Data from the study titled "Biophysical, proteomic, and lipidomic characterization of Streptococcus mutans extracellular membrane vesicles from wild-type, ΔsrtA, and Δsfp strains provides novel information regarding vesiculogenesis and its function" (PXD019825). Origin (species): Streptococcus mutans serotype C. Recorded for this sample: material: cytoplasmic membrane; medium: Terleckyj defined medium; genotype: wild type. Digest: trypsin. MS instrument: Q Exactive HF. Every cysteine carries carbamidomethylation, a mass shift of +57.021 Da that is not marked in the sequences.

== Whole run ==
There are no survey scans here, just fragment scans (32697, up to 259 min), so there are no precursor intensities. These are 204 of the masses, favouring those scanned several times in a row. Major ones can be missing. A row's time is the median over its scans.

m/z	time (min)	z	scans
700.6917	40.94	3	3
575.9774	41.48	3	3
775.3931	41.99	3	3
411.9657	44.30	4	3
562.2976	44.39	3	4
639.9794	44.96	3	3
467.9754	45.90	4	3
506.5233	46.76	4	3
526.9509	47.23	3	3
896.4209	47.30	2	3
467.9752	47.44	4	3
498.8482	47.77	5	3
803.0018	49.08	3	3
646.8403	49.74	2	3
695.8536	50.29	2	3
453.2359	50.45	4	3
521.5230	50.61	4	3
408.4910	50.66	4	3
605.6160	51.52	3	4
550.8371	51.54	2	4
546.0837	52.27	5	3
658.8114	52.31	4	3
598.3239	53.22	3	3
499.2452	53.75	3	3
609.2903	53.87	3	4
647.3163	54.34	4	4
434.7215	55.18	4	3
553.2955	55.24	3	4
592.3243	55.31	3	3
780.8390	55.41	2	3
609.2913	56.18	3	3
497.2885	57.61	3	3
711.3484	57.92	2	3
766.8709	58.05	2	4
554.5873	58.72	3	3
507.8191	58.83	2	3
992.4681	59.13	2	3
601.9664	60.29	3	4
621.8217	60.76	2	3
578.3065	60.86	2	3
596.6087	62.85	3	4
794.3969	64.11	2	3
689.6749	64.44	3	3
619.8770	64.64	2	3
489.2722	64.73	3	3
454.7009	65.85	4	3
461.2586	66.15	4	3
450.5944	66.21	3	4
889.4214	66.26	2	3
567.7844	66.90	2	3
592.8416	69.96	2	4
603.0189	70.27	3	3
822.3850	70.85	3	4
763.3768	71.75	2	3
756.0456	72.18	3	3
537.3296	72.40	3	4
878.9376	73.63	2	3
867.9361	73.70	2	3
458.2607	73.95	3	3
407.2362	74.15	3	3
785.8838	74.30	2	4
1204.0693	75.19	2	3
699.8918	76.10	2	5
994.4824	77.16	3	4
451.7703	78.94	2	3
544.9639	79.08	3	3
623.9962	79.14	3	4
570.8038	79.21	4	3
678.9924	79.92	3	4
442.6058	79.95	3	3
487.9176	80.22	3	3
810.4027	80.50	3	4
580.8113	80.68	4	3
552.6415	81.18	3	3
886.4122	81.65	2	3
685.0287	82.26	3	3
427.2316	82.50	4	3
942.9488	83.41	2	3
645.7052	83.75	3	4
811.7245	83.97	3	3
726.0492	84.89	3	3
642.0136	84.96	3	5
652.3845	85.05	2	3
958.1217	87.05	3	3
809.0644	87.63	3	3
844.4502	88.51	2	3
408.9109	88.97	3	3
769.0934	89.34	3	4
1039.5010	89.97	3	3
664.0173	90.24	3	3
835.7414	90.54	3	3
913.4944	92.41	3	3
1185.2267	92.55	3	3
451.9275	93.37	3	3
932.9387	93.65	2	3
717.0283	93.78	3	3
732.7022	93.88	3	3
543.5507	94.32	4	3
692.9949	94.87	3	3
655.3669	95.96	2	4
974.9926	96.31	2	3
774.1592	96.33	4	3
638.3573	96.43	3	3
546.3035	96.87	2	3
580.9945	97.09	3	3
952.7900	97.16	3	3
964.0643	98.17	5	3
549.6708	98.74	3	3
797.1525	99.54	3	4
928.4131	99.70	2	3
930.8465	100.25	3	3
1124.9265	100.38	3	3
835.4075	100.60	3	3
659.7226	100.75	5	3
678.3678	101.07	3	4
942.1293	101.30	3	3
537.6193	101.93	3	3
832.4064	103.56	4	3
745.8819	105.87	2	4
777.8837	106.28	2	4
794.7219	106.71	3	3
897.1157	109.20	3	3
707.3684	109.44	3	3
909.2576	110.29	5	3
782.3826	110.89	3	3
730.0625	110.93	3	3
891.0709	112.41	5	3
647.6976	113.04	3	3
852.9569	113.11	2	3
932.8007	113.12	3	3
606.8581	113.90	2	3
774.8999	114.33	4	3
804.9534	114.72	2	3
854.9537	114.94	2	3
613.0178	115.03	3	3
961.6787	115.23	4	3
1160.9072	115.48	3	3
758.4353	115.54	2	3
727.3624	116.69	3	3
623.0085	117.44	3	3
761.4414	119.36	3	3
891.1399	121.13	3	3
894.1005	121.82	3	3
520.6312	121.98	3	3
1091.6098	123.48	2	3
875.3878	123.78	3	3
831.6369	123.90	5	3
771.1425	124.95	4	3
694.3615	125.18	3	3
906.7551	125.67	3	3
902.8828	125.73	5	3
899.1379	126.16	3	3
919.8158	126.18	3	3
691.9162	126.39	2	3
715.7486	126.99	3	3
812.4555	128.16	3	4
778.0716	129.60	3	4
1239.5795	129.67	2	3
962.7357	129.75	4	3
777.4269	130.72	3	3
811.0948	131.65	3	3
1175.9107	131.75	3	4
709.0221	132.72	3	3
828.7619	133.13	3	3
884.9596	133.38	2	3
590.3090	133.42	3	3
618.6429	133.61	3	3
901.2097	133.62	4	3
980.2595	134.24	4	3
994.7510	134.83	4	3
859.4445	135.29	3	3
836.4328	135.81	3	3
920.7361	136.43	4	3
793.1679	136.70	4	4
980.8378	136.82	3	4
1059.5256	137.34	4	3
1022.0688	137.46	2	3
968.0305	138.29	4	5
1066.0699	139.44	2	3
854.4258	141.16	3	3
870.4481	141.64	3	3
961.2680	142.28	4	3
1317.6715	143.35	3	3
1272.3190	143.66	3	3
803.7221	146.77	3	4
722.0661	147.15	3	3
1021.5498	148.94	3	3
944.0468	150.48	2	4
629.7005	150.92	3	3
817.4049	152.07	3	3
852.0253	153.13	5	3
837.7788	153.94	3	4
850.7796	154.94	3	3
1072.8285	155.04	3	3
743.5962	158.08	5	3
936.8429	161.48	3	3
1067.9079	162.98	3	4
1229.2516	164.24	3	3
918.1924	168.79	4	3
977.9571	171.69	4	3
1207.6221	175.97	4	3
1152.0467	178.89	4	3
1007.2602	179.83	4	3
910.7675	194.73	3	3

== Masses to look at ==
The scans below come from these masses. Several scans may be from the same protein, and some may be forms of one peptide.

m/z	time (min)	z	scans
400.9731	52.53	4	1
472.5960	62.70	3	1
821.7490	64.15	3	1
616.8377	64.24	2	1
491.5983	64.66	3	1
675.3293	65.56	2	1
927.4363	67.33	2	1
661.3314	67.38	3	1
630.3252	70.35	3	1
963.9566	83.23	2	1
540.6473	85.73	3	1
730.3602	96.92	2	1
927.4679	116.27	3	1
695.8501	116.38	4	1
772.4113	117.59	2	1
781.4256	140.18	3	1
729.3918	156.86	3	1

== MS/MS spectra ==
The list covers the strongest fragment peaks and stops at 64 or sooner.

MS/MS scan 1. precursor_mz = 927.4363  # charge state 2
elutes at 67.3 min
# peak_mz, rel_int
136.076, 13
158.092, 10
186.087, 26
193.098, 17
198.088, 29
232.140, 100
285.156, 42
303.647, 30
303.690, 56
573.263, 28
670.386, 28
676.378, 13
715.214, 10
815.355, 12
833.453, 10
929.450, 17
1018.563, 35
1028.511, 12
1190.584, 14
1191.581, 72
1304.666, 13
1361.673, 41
Fragment assignments: 158.092 y1-NH3 | 1191.581 y9 | 1304.666 y10
Proposed sequence: TM[Oxidation]WDIRNFEENARR
Estimated probability: 60%
Other candidates: none in contention
From: Thiamine pyrophosphate-dependent dehydrogenase E1 component subunit alpha (IGS65_001530, A0AAX1K334), if the peptide is right

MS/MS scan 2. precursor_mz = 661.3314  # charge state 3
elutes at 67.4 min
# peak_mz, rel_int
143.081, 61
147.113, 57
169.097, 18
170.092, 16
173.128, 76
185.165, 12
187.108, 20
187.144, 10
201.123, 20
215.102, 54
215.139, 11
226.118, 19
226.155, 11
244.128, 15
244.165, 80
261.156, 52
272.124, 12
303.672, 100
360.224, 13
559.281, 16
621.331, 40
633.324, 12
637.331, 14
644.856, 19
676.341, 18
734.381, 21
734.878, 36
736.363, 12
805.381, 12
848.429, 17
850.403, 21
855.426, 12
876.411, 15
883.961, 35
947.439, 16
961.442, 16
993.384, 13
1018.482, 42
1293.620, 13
Fragment assignments: 143.081 b2 | 147.113 y1 | 244.128 a3 | 261.156 y2 | 272.124 b3 | 360.224 y3 | 621.331 y5 | 736.363 y6 | 850.403 y7 | 855.426 y14²⁺ | 1018.482 b9
Proposed sequence: AAEYDRLQALNDFNVNK as its M+1 isotope
Estimated probability: 99%
Other candidates: none in contention
From: DUF1003 domain-containing protein (IGS65_001795, A0AAX1K3G9)

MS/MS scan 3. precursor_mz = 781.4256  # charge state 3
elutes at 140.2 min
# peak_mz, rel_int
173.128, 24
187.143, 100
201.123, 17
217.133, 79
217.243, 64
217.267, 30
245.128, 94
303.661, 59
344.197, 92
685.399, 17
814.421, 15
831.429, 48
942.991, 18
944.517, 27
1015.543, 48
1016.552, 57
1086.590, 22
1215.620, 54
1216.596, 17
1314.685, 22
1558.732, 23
Fragment assignments: 187.143 a2 | 344.197 internal-PFV | 814.421 y7-NH3 | 831.429 y7 | 944.517 y8 | 1015.543 y9 | 1016.552 y9 M+1 | 1086.590 y10 | 1215.620 y11 | 1314.685 y12 | 1558.732 y14
Proposed sequence: TIPFVILDEVEAALDEANVKR
Estimated probability: 90%
Other candidates: none in contention
From: Chromosome partition protein Smc (smc, Q7ZAL0)

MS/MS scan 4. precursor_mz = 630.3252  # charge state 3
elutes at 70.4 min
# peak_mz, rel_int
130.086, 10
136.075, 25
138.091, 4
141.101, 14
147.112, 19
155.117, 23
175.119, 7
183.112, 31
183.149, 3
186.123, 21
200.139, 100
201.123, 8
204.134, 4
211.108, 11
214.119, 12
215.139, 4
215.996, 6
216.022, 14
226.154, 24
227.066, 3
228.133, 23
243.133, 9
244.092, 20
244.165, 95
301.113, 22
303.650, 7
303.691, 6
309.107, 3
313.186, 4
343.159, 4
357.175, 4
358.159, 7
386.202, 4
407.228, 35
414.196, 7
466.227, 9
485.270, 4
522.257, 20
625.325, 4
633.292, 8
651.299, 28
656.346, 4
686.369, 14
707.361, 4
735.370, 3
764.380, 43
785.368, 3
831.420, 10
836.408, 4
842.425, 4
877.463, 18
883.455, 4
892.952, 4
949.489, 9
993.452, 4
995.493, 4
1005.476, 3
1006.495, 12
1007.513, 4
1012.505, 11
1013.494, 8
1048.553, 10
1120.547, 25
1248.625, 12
Fragment assignments: 130.086 y1-NH3 | 136.075 immonium Y | 147.112 y1 | 200.139 a2 | 211.108 b2-NH3 | 215.139 internal-EL-CO | 226.154 y2-H2O | 228.133 b2 | 243.133 internal-EL | 244.092 internal-DQ | 244.165 y2 | 301.113 internal-DQG | 343.159 b3 | 357.175 internal-LDQ | 358.159 internal-LED | 407.228 y3 | 414.196 internal-LDQG | 485.270 internal-IKNE | 522.257 y4 | 633.292 y5-H2O | 651.299 y5 | 764.380 y6 | 831.420 y14²⁺ | 877.463 y7 | 883.455 b8 | 1012.505 b9 | 1120.547 y9
Proposed sequence: NLDQGIKNELLEDYPK
Estimated probability: 99%
Other candidates: none in contention
From: DUF1003 domain-containing protein (IGS65_001795, A0AAX1K3G9)

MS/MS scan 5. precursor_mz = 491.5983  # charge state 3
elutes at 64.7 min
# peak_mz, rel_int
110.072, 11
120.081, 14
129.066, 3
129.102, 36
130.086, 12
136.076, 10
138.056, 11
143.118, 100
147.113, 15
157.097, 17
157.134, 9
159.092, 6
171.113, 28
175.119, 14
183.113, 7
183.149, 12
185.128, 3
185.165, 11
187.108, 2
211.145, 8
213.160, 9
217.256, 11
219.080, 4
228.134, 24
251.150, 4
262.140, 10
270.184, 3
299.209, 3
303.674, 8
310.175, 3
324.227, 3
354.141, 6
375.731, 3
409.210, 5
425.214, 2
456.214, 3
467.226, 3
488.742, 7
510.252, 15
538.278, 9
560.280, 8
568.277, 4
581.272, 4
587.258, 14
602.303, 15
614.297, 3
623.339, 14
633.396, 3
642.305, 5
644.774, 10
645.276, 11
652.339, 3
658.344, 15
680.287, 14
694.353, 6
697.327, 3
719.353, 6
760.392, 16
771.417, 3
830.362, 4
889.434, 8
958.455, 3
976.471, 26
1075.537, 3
Fragment assignments: 110.072 immonium H | 120.081 immonium F | 129.066 internal-GA | 129.102 y1-H2O | 130.086 y1-NH3 | 143.118 a2 | 147.113 y1 | 157.097 internal-VG | 171.113 b2 | 185.165 internal-IV-CO | 187.108 internal-VS | 213.160 internal-IV | 228.134 internal-VGA | 251.150 internal-HL | 262.140 y2 | 270.184 b3 | 354.141 internal-SEH | 409.210 y3 | 467.226 internal-SEHL | 488.742 y8²⁺ | 510.252 y4 | 538.278 y9²⁺ | 602.303 y11²⁺ | 623.339 y5 | 760.392 y6 | 889.434 y7 | 958.455 y8-H2O | 976.471 y8 | 1075.537 y9
Proposed sequence: GIVGAVSEHLTFDK
Estimated probability: 99%
Other candidates: none in contention
From: Chromosome partition protein Smc (smc, Q7ZAL0)

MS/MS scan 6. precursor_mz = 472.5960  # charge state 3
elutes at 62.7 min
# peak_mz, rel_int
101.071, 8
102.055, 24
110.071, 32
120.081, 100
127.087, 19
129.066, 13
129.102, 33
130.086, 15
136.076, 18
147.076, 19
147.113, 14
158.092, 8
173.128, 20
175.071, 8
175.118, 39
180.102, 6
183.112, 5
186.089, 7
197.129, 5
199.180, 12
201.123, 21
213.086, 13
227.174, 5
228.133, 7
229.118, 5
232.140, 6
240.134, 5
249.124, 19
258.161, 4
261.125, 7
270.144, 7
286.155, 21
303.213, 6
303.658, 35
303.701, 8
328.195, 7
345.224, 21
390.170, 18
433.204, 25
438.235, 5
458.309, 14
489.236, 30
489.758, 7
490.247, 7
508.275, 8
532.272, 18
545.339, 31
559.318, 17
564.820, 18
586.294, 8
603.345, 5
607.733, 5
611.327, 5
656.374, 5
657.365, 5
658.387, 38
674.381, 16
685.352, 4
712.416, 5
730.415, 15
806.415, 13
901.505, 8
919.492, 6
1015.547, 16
Fragment assignments: 102.055 immonium E | 129.102 y1-H2O | 130.086 y1-NH3 | 147.076 a2 | 147.113 y1 | 175.071 b2 | 270.144 b3-H2O | 508.275 y8²⁺ | 564.820 y9²⁺ | 656.374 y5-H2O | 657.365 y5-NH3 | 674.381 y5 | 901.505 y7 | 1015.547 y8
Proposed sequence: SSLLNNLLREEK
Estimated probability: 45%
Other candidates: SSLLNNLIREEK (45%)
From: tRNA modification GTPase MnmE (mnmE, Q8DTT8)
Likely co-fragmented peptide: IM[Oxidation]EVPVGQSLIGR, charge 3, m/z 472.26; its peaks: 175.118 y1 | 232.140 y2 | 261.125 b2 | 345.224 y3 | 390.170 b3 | 458.309 y4 | 489.236 b4 | 545.339 y5 | 685.352 b6 | 730.415 y7

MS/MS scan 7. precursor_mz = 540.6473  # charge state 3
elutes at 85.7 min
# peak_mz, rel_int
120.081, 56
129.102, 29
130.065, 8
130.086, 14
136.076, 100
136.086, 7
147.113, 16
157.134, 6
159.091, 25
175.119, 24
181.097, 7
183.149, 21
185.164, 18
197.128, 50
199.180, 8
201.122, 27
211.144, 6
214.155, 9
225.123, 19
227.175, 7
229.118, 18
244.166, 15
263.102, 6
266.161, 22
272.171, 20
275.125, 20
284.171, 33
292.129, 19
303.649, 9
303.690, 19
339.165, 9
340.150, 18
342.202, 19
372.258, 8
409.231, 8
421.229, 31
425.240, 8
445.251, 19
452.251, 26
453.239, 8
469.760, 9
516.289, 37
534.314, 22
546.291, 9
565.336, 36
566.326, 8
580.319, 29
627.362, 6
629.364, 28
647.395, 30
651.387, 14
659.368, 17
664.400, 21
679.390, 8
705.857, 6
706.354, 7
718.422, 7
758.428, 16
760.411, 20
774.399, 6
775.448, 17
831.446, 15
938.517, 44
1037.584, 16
Fragment assignments: 129.102 y1-H2O | 130.086 y1-NH3 | 136.076 immonium Y | 147.113 y1 | 199.180 internal-LL-CO | 201.122 internal-LD-CO | 214.155 a2 | 225.123 b2-NH3 | 227.175 internal-LL | 229.118 internal-LD | 266.161 y2-H2O | 275.125 internal-HH | 284.171 y2 | 292.129 internal-YQ | 339.165 b3-H2O | 340.150 b3-NH3 | 342.202 internal-LDL | 421.229 y3 | 452.251 b4-H2O | 453.239 b4-NH3 | 469.760 y7²⁺ | 534.314 y4 | 565.336 b5-H2O | 647.395 y5 | 664.400 b6-H2O | 758.428 y6-NH3 | 775.448 y6 | 938.517 y7 | 1037.584 y8
Proposed sequence: QLDLLVYQILHHK
Estimated probability: 99%
Other candidates: none in contention
From: Chromosome partition protein Smc (smc, Q7ZAL0)

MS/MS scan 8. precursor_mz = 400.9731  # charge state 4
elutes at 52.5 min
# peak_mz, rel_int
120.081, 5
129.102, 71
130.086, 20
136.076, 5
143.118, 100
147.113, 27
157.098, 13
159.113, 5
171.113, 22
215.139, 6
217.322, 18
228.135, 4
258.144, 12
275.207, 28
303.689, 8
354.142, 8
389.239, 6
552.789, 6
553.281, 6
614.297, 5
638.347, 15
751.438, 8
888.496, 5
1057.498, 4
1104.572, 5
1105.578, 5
Against scan 5, this peptide measures about 128.09 Da heavier. The peaks in common include that scan's b2 and y1. Shifted by that mass, divided by the ion's charge: scan 5's y4 to 638.347 (y5 here), y5 to 751.438 (y6 here), y6 to 888.496 (y7 here), y8 to 1104.572 (y9 here), y8²⁺ to 552.789 (y9²⁺ here).
Fragment assignments: 120.081 immonium F | 129.102 y1-H2O | 130.086 y1-NH3 | 143.118 a2 | 147.113 y1 | 157.098 internal-VG | 171.113 b2 | 215.139 internal-LT | 228.135 internal-VGA | 258.144 internal-AVS | 275.207 y2 | 354.142 internal-SEH | 552.789 y9²⁺ | 638.347 y5 | 751.438 y6 | 888.496 y7 | 1104.572 y9 | 1105.578 y9 M+1
Proposed sequence: GIVGAVSEHLTFDKK
Estimated probability: 99%
Other candidates: none in contention
From: Chromosome partition protein Smc (smc, Q7ZAL0)

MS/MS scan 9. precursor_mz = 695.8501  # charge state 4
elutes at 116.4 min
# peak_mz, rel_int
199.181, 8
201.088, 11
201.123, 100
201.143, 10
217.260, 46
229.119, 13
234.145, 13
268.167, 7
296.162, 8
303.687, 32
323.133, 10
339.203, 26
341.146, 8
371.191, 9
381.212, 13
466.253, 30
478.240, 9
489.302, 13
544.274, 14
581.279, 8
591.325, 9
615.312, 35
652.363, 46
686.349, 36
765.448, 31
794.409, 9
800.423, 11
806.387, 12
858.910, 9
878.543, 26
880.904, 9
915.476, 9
Fragment assignments: 201.088 b2 | 371.191 internal-LQE | 489.302 y4 | 652.363 y5 | 765.448 y6 | 878.543 y7
Proposed sequence: AEMEYQQSESHLQELVLLYTQLK
Estimated probability: 60%
Other candidates: none in contention
From: Chromosome partition protein Smc (smc, Q7ZAL0), if the peptide is right

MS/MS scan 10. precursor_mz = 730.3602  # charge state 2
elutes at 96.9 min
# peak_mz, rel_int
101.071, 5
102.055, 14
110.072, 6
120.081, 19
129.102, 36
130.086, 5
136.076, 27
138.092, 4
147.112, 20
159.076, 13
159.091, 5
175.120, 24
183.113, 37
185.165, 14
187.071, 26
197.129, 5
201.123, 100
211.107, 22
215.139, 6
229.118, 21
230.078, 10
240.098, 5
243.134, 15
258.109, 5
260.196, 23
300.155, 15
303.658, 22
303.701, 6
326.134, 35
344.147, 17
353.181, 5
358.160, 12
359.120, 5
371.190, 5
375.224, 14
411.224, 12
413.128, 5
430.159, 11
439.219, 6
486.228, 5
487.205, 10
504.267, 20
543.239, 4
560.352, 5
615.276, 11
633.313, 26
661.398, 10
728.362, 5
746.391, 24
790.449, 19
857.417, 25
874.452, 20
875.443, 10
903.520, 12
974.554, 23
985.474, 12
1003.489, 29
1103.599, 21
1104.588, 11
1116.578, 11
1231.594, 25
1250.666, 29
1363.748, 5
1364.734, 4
Fragment assignments: 101.071 immonium Q | 102.055 a1 | 129.102 y1-H2O | 130.086 y1-NH3 | 147.112 y1 | 201.123 a2 | 211.107 b2-H2O | 215.139 internal-LE-CO | 229.118 b2 | 240.098 internal-EQ-H2O | 243.134 internal-LE | 258.109 internal-EQ | 260.196 y2 | 326.134 b3-H2O | 344.147 b3 | 353.181 internal-LEQ-H2O | 358.160 internal-DLE | 371.190 internal-LEQ | 375.224 y3 | 439.219 b4-H2O | 487.205 internal-LEED | 504.267 y4 | 633.313 y5 | 746.391 y6 | 857.417 y7-NH3 | 874.452 y7 | 985.474 y8-H2O | 1003.489 y8 | 1116.578 y9 | 1231.594 y10
Proposed sequence: EVDLEQLEEDLK
Estimated probability: 99%
Other candidates: none in contention
From: Chromosome partition protein Smc (smc, Q7ZAL0)
Likely co-fragmented peptide: GELVDNEALFEALETGTVKR, charge 3, m/z 731.05; its peaks: 175.120 y1 | 187.071 b2 | 300.155 b3 | 560.352 y5 | 661.398 y6 | 903.520 y8 | 1103.599 y10 | 1250.666 y11 | 1363.748 y12

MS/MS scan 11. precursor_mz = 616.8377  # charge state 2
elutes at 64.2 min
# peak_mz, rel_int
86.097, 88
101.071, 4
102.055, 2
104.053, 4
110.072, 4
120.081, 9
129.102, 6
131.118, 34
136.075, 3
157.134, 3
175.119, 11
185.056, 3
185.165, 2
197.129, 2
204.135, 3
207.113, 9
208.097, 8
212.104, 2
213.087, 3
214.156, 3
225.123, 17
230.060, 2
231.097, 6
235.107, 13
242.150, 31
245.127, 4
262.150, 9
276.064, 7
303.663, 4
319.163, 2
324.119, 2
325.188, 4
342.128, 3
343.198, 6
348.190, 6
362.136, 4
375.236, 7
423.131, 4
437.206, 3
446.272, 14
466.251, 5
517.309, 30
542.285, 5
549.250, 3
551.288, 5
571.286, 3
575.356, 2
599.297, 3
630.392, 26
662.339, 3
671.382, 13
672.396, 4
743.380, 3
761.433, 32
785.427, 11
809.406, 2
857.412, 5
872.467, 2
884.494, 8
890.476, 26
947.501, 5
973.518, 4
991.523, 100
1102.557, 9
Fragment assignments: 86.097 immonium L/I | 101.071 immonium Q | 102.055 immonium E | 104.053 immonium M | 175.119 y1 | 213.087 internal-TE-H2O | 214.156 a2 | 225.123 b2-NH3 | 231.097 internal-TE | 242.150 b2 | 245.127 y2-NH3 | 262.150 y2 | 325.188 b3-H2O | 343.198 b3 | 362.136 internal-TEM | 375.236 y3 | 446.272 y4 | 517.309 y5 | 551.288 y10-H2O²⁺ | 630.392 y6 | 761.433 y7 | 872.467 y8-H2O | 890.476 y8 | 973.518 y9-H2O | 991.523 y9 | 1102.557 y10-NH3
Proposed sequence: LQTEMLAAISR
Estimated probability: 99%
Other candidates: none in contention
From: DUF1003 domain-containing protein (IGS65_001795, A0AAX1K3G9)

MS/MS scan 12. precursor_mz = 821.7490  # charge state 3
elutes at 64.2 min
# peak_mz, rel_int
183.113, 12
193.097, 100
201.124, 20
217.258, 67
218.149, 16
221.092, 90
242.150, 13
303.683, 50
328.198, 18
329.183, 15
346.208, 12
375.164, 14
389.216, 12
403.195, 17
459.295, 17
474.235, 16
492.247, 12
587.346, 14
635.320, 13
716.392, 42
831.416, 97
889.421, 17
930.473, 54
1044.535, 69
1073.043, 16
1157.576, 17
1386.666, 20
Fragment assignments: 193.097 a2 | 201.124 y2-NH3 | 218.149 y2 | 221.092 b2 | 242.150 internal-QL | 328.198 y3-H2O | 329.183 y3-NH3 | 346.208 y3 | 403.195 b4-H2O | 459.295 y4 | 474.235 b5-H2O | 492.247 b5 | 587.346 y5 | 716.392 y6 | 831.416 y7 | 930.473 y8 | 1044.535 y9 | 1386.666 y12
Proposed sequence: GYVTALSQEKDNINVDEQLQAK
Estimated probability: 99%
Other candidates: none in contention
From: DUF1003 domain-containing protein (IGS65_001795, A0AAX1K3G9)

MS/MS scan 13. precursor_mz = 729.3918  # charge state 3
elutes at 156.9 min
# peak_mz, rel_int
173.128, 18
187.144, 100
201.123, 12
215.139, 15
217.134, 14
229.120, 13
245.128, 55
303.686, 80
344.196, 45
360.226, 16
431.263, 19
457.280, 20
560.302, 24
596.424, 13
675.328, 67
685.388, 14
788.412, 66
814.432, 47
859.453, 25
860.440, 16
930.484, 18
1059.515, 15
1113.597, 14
Relative to scan 3, the neutral mass is about 156.10 Da lighter. Moved by the same mass: that scan's y7 to 675.328 (y6 here), y8 to 788.412 (y7 here), y9 to 859.453 (y8 here), y10 to 930.484 (y9 here), y11 to 1059.515 (y10 here).
Fragment assignments: 187.144 a2 | 201.123 internal-LD-CO | 215.139 b2 | 217.134 internal-PF-CO | 229.120 internal-LD | 245.128 internal-PF | 344.196 internal-PFV | 360.226 y3 | 431.263 y4 | 457.280 internal-IPFV | 560.302 y5 | 675.328 y6 | 685.388 internal-PFVILD | 788.412 y7 | 859.453 y8 | 930.484 y9 | 1059.515 y10
Proposed sequence: TIPFVILDEVEAALDEANVK
Estimated probability: 90%
Other candidates: none in contention
From: Chromosome partition protein Smc (smc, Q7ZAL0)

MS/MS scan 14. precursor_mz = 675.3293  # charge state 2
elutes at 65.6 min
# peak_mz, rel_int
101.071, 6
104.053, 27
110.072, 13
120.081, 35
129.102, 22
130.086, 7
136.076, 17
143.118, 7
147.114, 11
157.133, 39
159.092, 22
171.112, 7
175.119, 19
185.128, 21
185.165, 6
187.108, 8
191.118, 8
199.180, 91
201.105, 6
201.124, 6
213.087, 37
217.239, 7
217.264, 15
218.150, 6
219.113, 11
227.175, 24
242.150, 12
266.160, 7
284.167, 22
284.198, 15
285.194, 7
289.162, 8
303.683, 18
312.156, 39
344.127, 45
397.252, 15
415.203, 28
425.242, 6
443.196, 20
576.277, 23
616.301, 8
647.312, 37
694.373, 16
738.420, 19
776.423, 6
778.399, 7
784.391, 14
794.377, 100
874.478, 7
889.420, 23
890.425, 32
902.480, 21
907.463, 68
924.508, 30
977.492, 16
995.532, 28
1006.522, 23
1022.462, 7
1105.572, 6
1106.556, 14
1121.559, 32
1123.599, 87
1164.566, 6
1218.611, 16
Fragment assignments: 104.053 immonium M | 120.081 immonium F | 175.119 y1 | 201.105 a2 | 289.162 y2 | 312.156 internal-PDV | 344.127 b3 | 415.203 a4 | 425.242 internal-PDVI | 443.196 b4 | 576.277 y5 | 647.312 y6 | 794.377 y7 | 907.463 y8 | 1006.522 y9 | 1121.559 y10 | 1218.611 y11
Proposed sequence: MPDVIFAGTENR
Estimated probability: 99%
Other candidates: none in contention
From: Chromosome partition protein Smc (smc, Q7ZAL0)

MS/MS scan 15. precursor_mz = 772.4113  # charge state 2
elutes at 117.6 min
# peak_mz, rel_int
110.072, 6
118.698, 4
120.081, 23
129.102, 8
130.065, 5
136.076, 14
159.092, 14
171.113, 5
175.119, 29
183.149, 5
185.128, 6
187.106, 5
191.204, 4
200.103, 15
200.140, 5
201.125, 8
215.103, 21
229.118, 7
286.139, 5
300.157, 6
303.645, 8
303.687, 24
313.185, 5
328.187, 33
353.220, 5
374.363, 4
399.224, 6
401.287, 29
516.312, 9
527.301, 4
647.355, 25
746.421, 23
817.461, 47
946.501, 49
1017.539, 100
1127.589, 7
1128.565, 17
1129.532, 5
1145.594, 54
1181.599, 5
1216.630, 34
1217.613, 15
Fragment assignments: 171.113 internal-AV | 175.119 y1 | 185.128 internal-LA | 187.106 a2 | 200.103 internal-AQ | 201.125 internal-DL-CO | 215.103 b2 | 229.118 internal-DL | 300.157 internal-DLA | 313.185 internal-LAQ | 328.187 b3 | 399.224 b4 | 401.287 y3 | 516.312 y4 | 647.355 y5 | 746.421 y6 | 817.461 y7 | 946.501 y8 | 1017.539 y9 | 1127.589 y10-H2O | 1128.565 y10-NH3 | 1145.594 y10 | 1216.630 y11
Proposed sequence: VDLAQAEAVMDLIR
Estimated probability: 99%
Other candidates: none in contention
From: tRNA modification GTPase MnmE (mnmE, Q8DTT8)

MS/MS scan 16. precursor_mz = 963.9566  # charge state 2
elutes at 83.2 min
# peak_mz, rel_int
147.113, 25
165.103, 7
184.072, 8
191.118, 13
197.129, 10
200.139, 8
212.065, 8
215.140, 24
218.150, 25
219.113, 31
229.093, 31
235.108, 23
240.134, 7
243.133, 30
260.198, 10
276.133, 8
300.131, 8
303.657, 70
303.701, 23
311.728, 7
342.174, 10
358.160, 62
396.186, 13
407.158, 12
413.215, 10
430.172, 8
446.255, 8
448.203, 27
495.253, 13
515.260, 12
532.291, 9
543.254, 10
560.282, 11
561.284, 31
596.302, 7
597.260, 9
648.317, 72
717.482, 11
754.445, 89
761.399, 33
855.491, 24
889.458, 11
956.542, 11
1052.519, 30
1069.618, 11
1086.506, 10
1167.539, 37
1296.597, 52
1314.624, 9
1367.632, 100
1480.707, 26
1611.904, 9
Fragment assignments: 147.113 y1 | 191.118 a2 | 200.139 y2-H2O | 218.150 y2 | 219.113 b2 | 229.093 internal-NN | 300.131 internal-ANN | 342.174 internal-NNL | 407.158 internal-DYQ | 413.215 internal-ANNL | 430.172 b4-NH3 | 448.203 y4 | 543.254 b5-NH3 | 560.282 b5 | 561.284 y5 | 648.317 y6 | 761.399 y7 | 889.458 y8 | 1052.519 y9 | 1167.539 y10 | 1296.597 y11 | 1367.632 y12 | 1480.707 y13
Proposed sequence: FANNLAEDYQLSLDDAK
Estimated probability: 99%
Other candidates: none in contention
From: Chromosome partition protein Smc (smc, Q7ZAL0)

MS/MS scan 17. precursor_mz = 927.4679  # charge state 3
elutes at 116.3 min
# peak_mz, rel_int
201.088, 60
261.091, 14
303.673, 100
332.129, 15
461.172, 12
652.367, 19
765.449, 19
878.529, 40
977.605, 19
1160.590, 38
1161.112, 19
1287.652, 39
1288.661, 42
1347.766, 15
Fragment assignments: 201.088 b2 | 261.091 internal-EM | 332.129 b3 | 461.172 b4 | 652.367 y5 | 765.449 y6 | 878.529 y7 | 977.605 y8 | 1160.590 y19²⁺ | 1347.766 y11
Proposed sequence: AEMEYQQSESHLQELVLLYTQLK
Estimated probability: 90%
Other candidates: none in contention
From: Chromosome partition protein Smc (smc, Q7ZAL0)

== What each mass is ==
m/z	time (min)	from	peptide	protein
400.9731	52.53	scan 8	GIVGAVSEHLTFDKK	smc
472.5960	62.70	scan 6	SSLLNNLLREEK (I or L uncertain)	mnmE
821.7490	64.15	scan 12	GYVTALSQEKDNINVDEQLQAK	DUF1003 domain-containing protein (A0AAX1K3G9)
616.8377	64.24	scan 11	LQTEMLAAISR	DUF1003 domain-containing protein (A0AAX1K3G9)
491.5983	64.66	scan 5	GIVGAVSEHLTFDK	smc
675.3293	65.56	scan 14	MPDVIFAGTENR	smc
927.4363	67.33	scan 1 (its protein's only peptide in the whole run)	TM[Oxidation]WDIRNFEENARR (uncertain)	Thiamine pyrophosphate-dependent dehydrogenase E1 component subunit alpha (A0AAX1K334), if the peptide is right (rests on one peptide)
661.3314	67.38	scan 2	AAEYDRLQALNDFNVNK as its M+1 isotope	DUF1003 domain-containing protein (A0AAX1K3G9)
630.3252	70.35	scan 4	NLDQGIKNELLEDYPK	DUF1003 domain-containing protein (A0AAX1K3G9)
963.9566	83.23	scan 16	FANNLAEDYQLSLDDAK	smc
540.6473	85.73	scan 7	QLDLLVYQILHHK	smc
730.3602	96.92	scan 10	EVDLEQLEEDLK	smc
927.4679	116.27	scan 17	AEMEYQQSESHLQELVLLYTQLK	smc
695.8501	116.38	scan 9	AEMEYQQSESHLQELVLLYTQLK (uncertain)	smc, if the peptide is right
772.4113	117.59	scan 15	VDLAQAEAVMDLIR	mnmE
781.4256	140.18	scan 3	TIPFVILDEVEAALDEANVKR	smc
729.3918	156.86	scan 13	TIPFVILDEVEAALDEANVK	smc

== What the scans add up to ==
- Scans 2, 4, 11 and 12: 4 peptides of DUF1003 domain-containing protein (IGS65_001795, A0AAX1K3G9). These scans cover residues 30-45, 81-102, 176-192 and 222-232 of its 252 residues.
- Scans 3, 5, 7, 8, 10, 13, 14, 16 and 17: 9 peptides of Chromosome partition protein Smc (smc, Q7ZAL0). These scans cover residues 61-72, 226-238, 343-354, 519-533, 729-751, 935-951 and 1103-1123 of its 1178 residues. Scan 9 may belong here too.
- Scans 6 and 15: 2 peptides of tRNA modification GTPase MnmE (mnmE, Q8DTT8). These scans cover residues 125-138 and 235-246 of its 455 residues.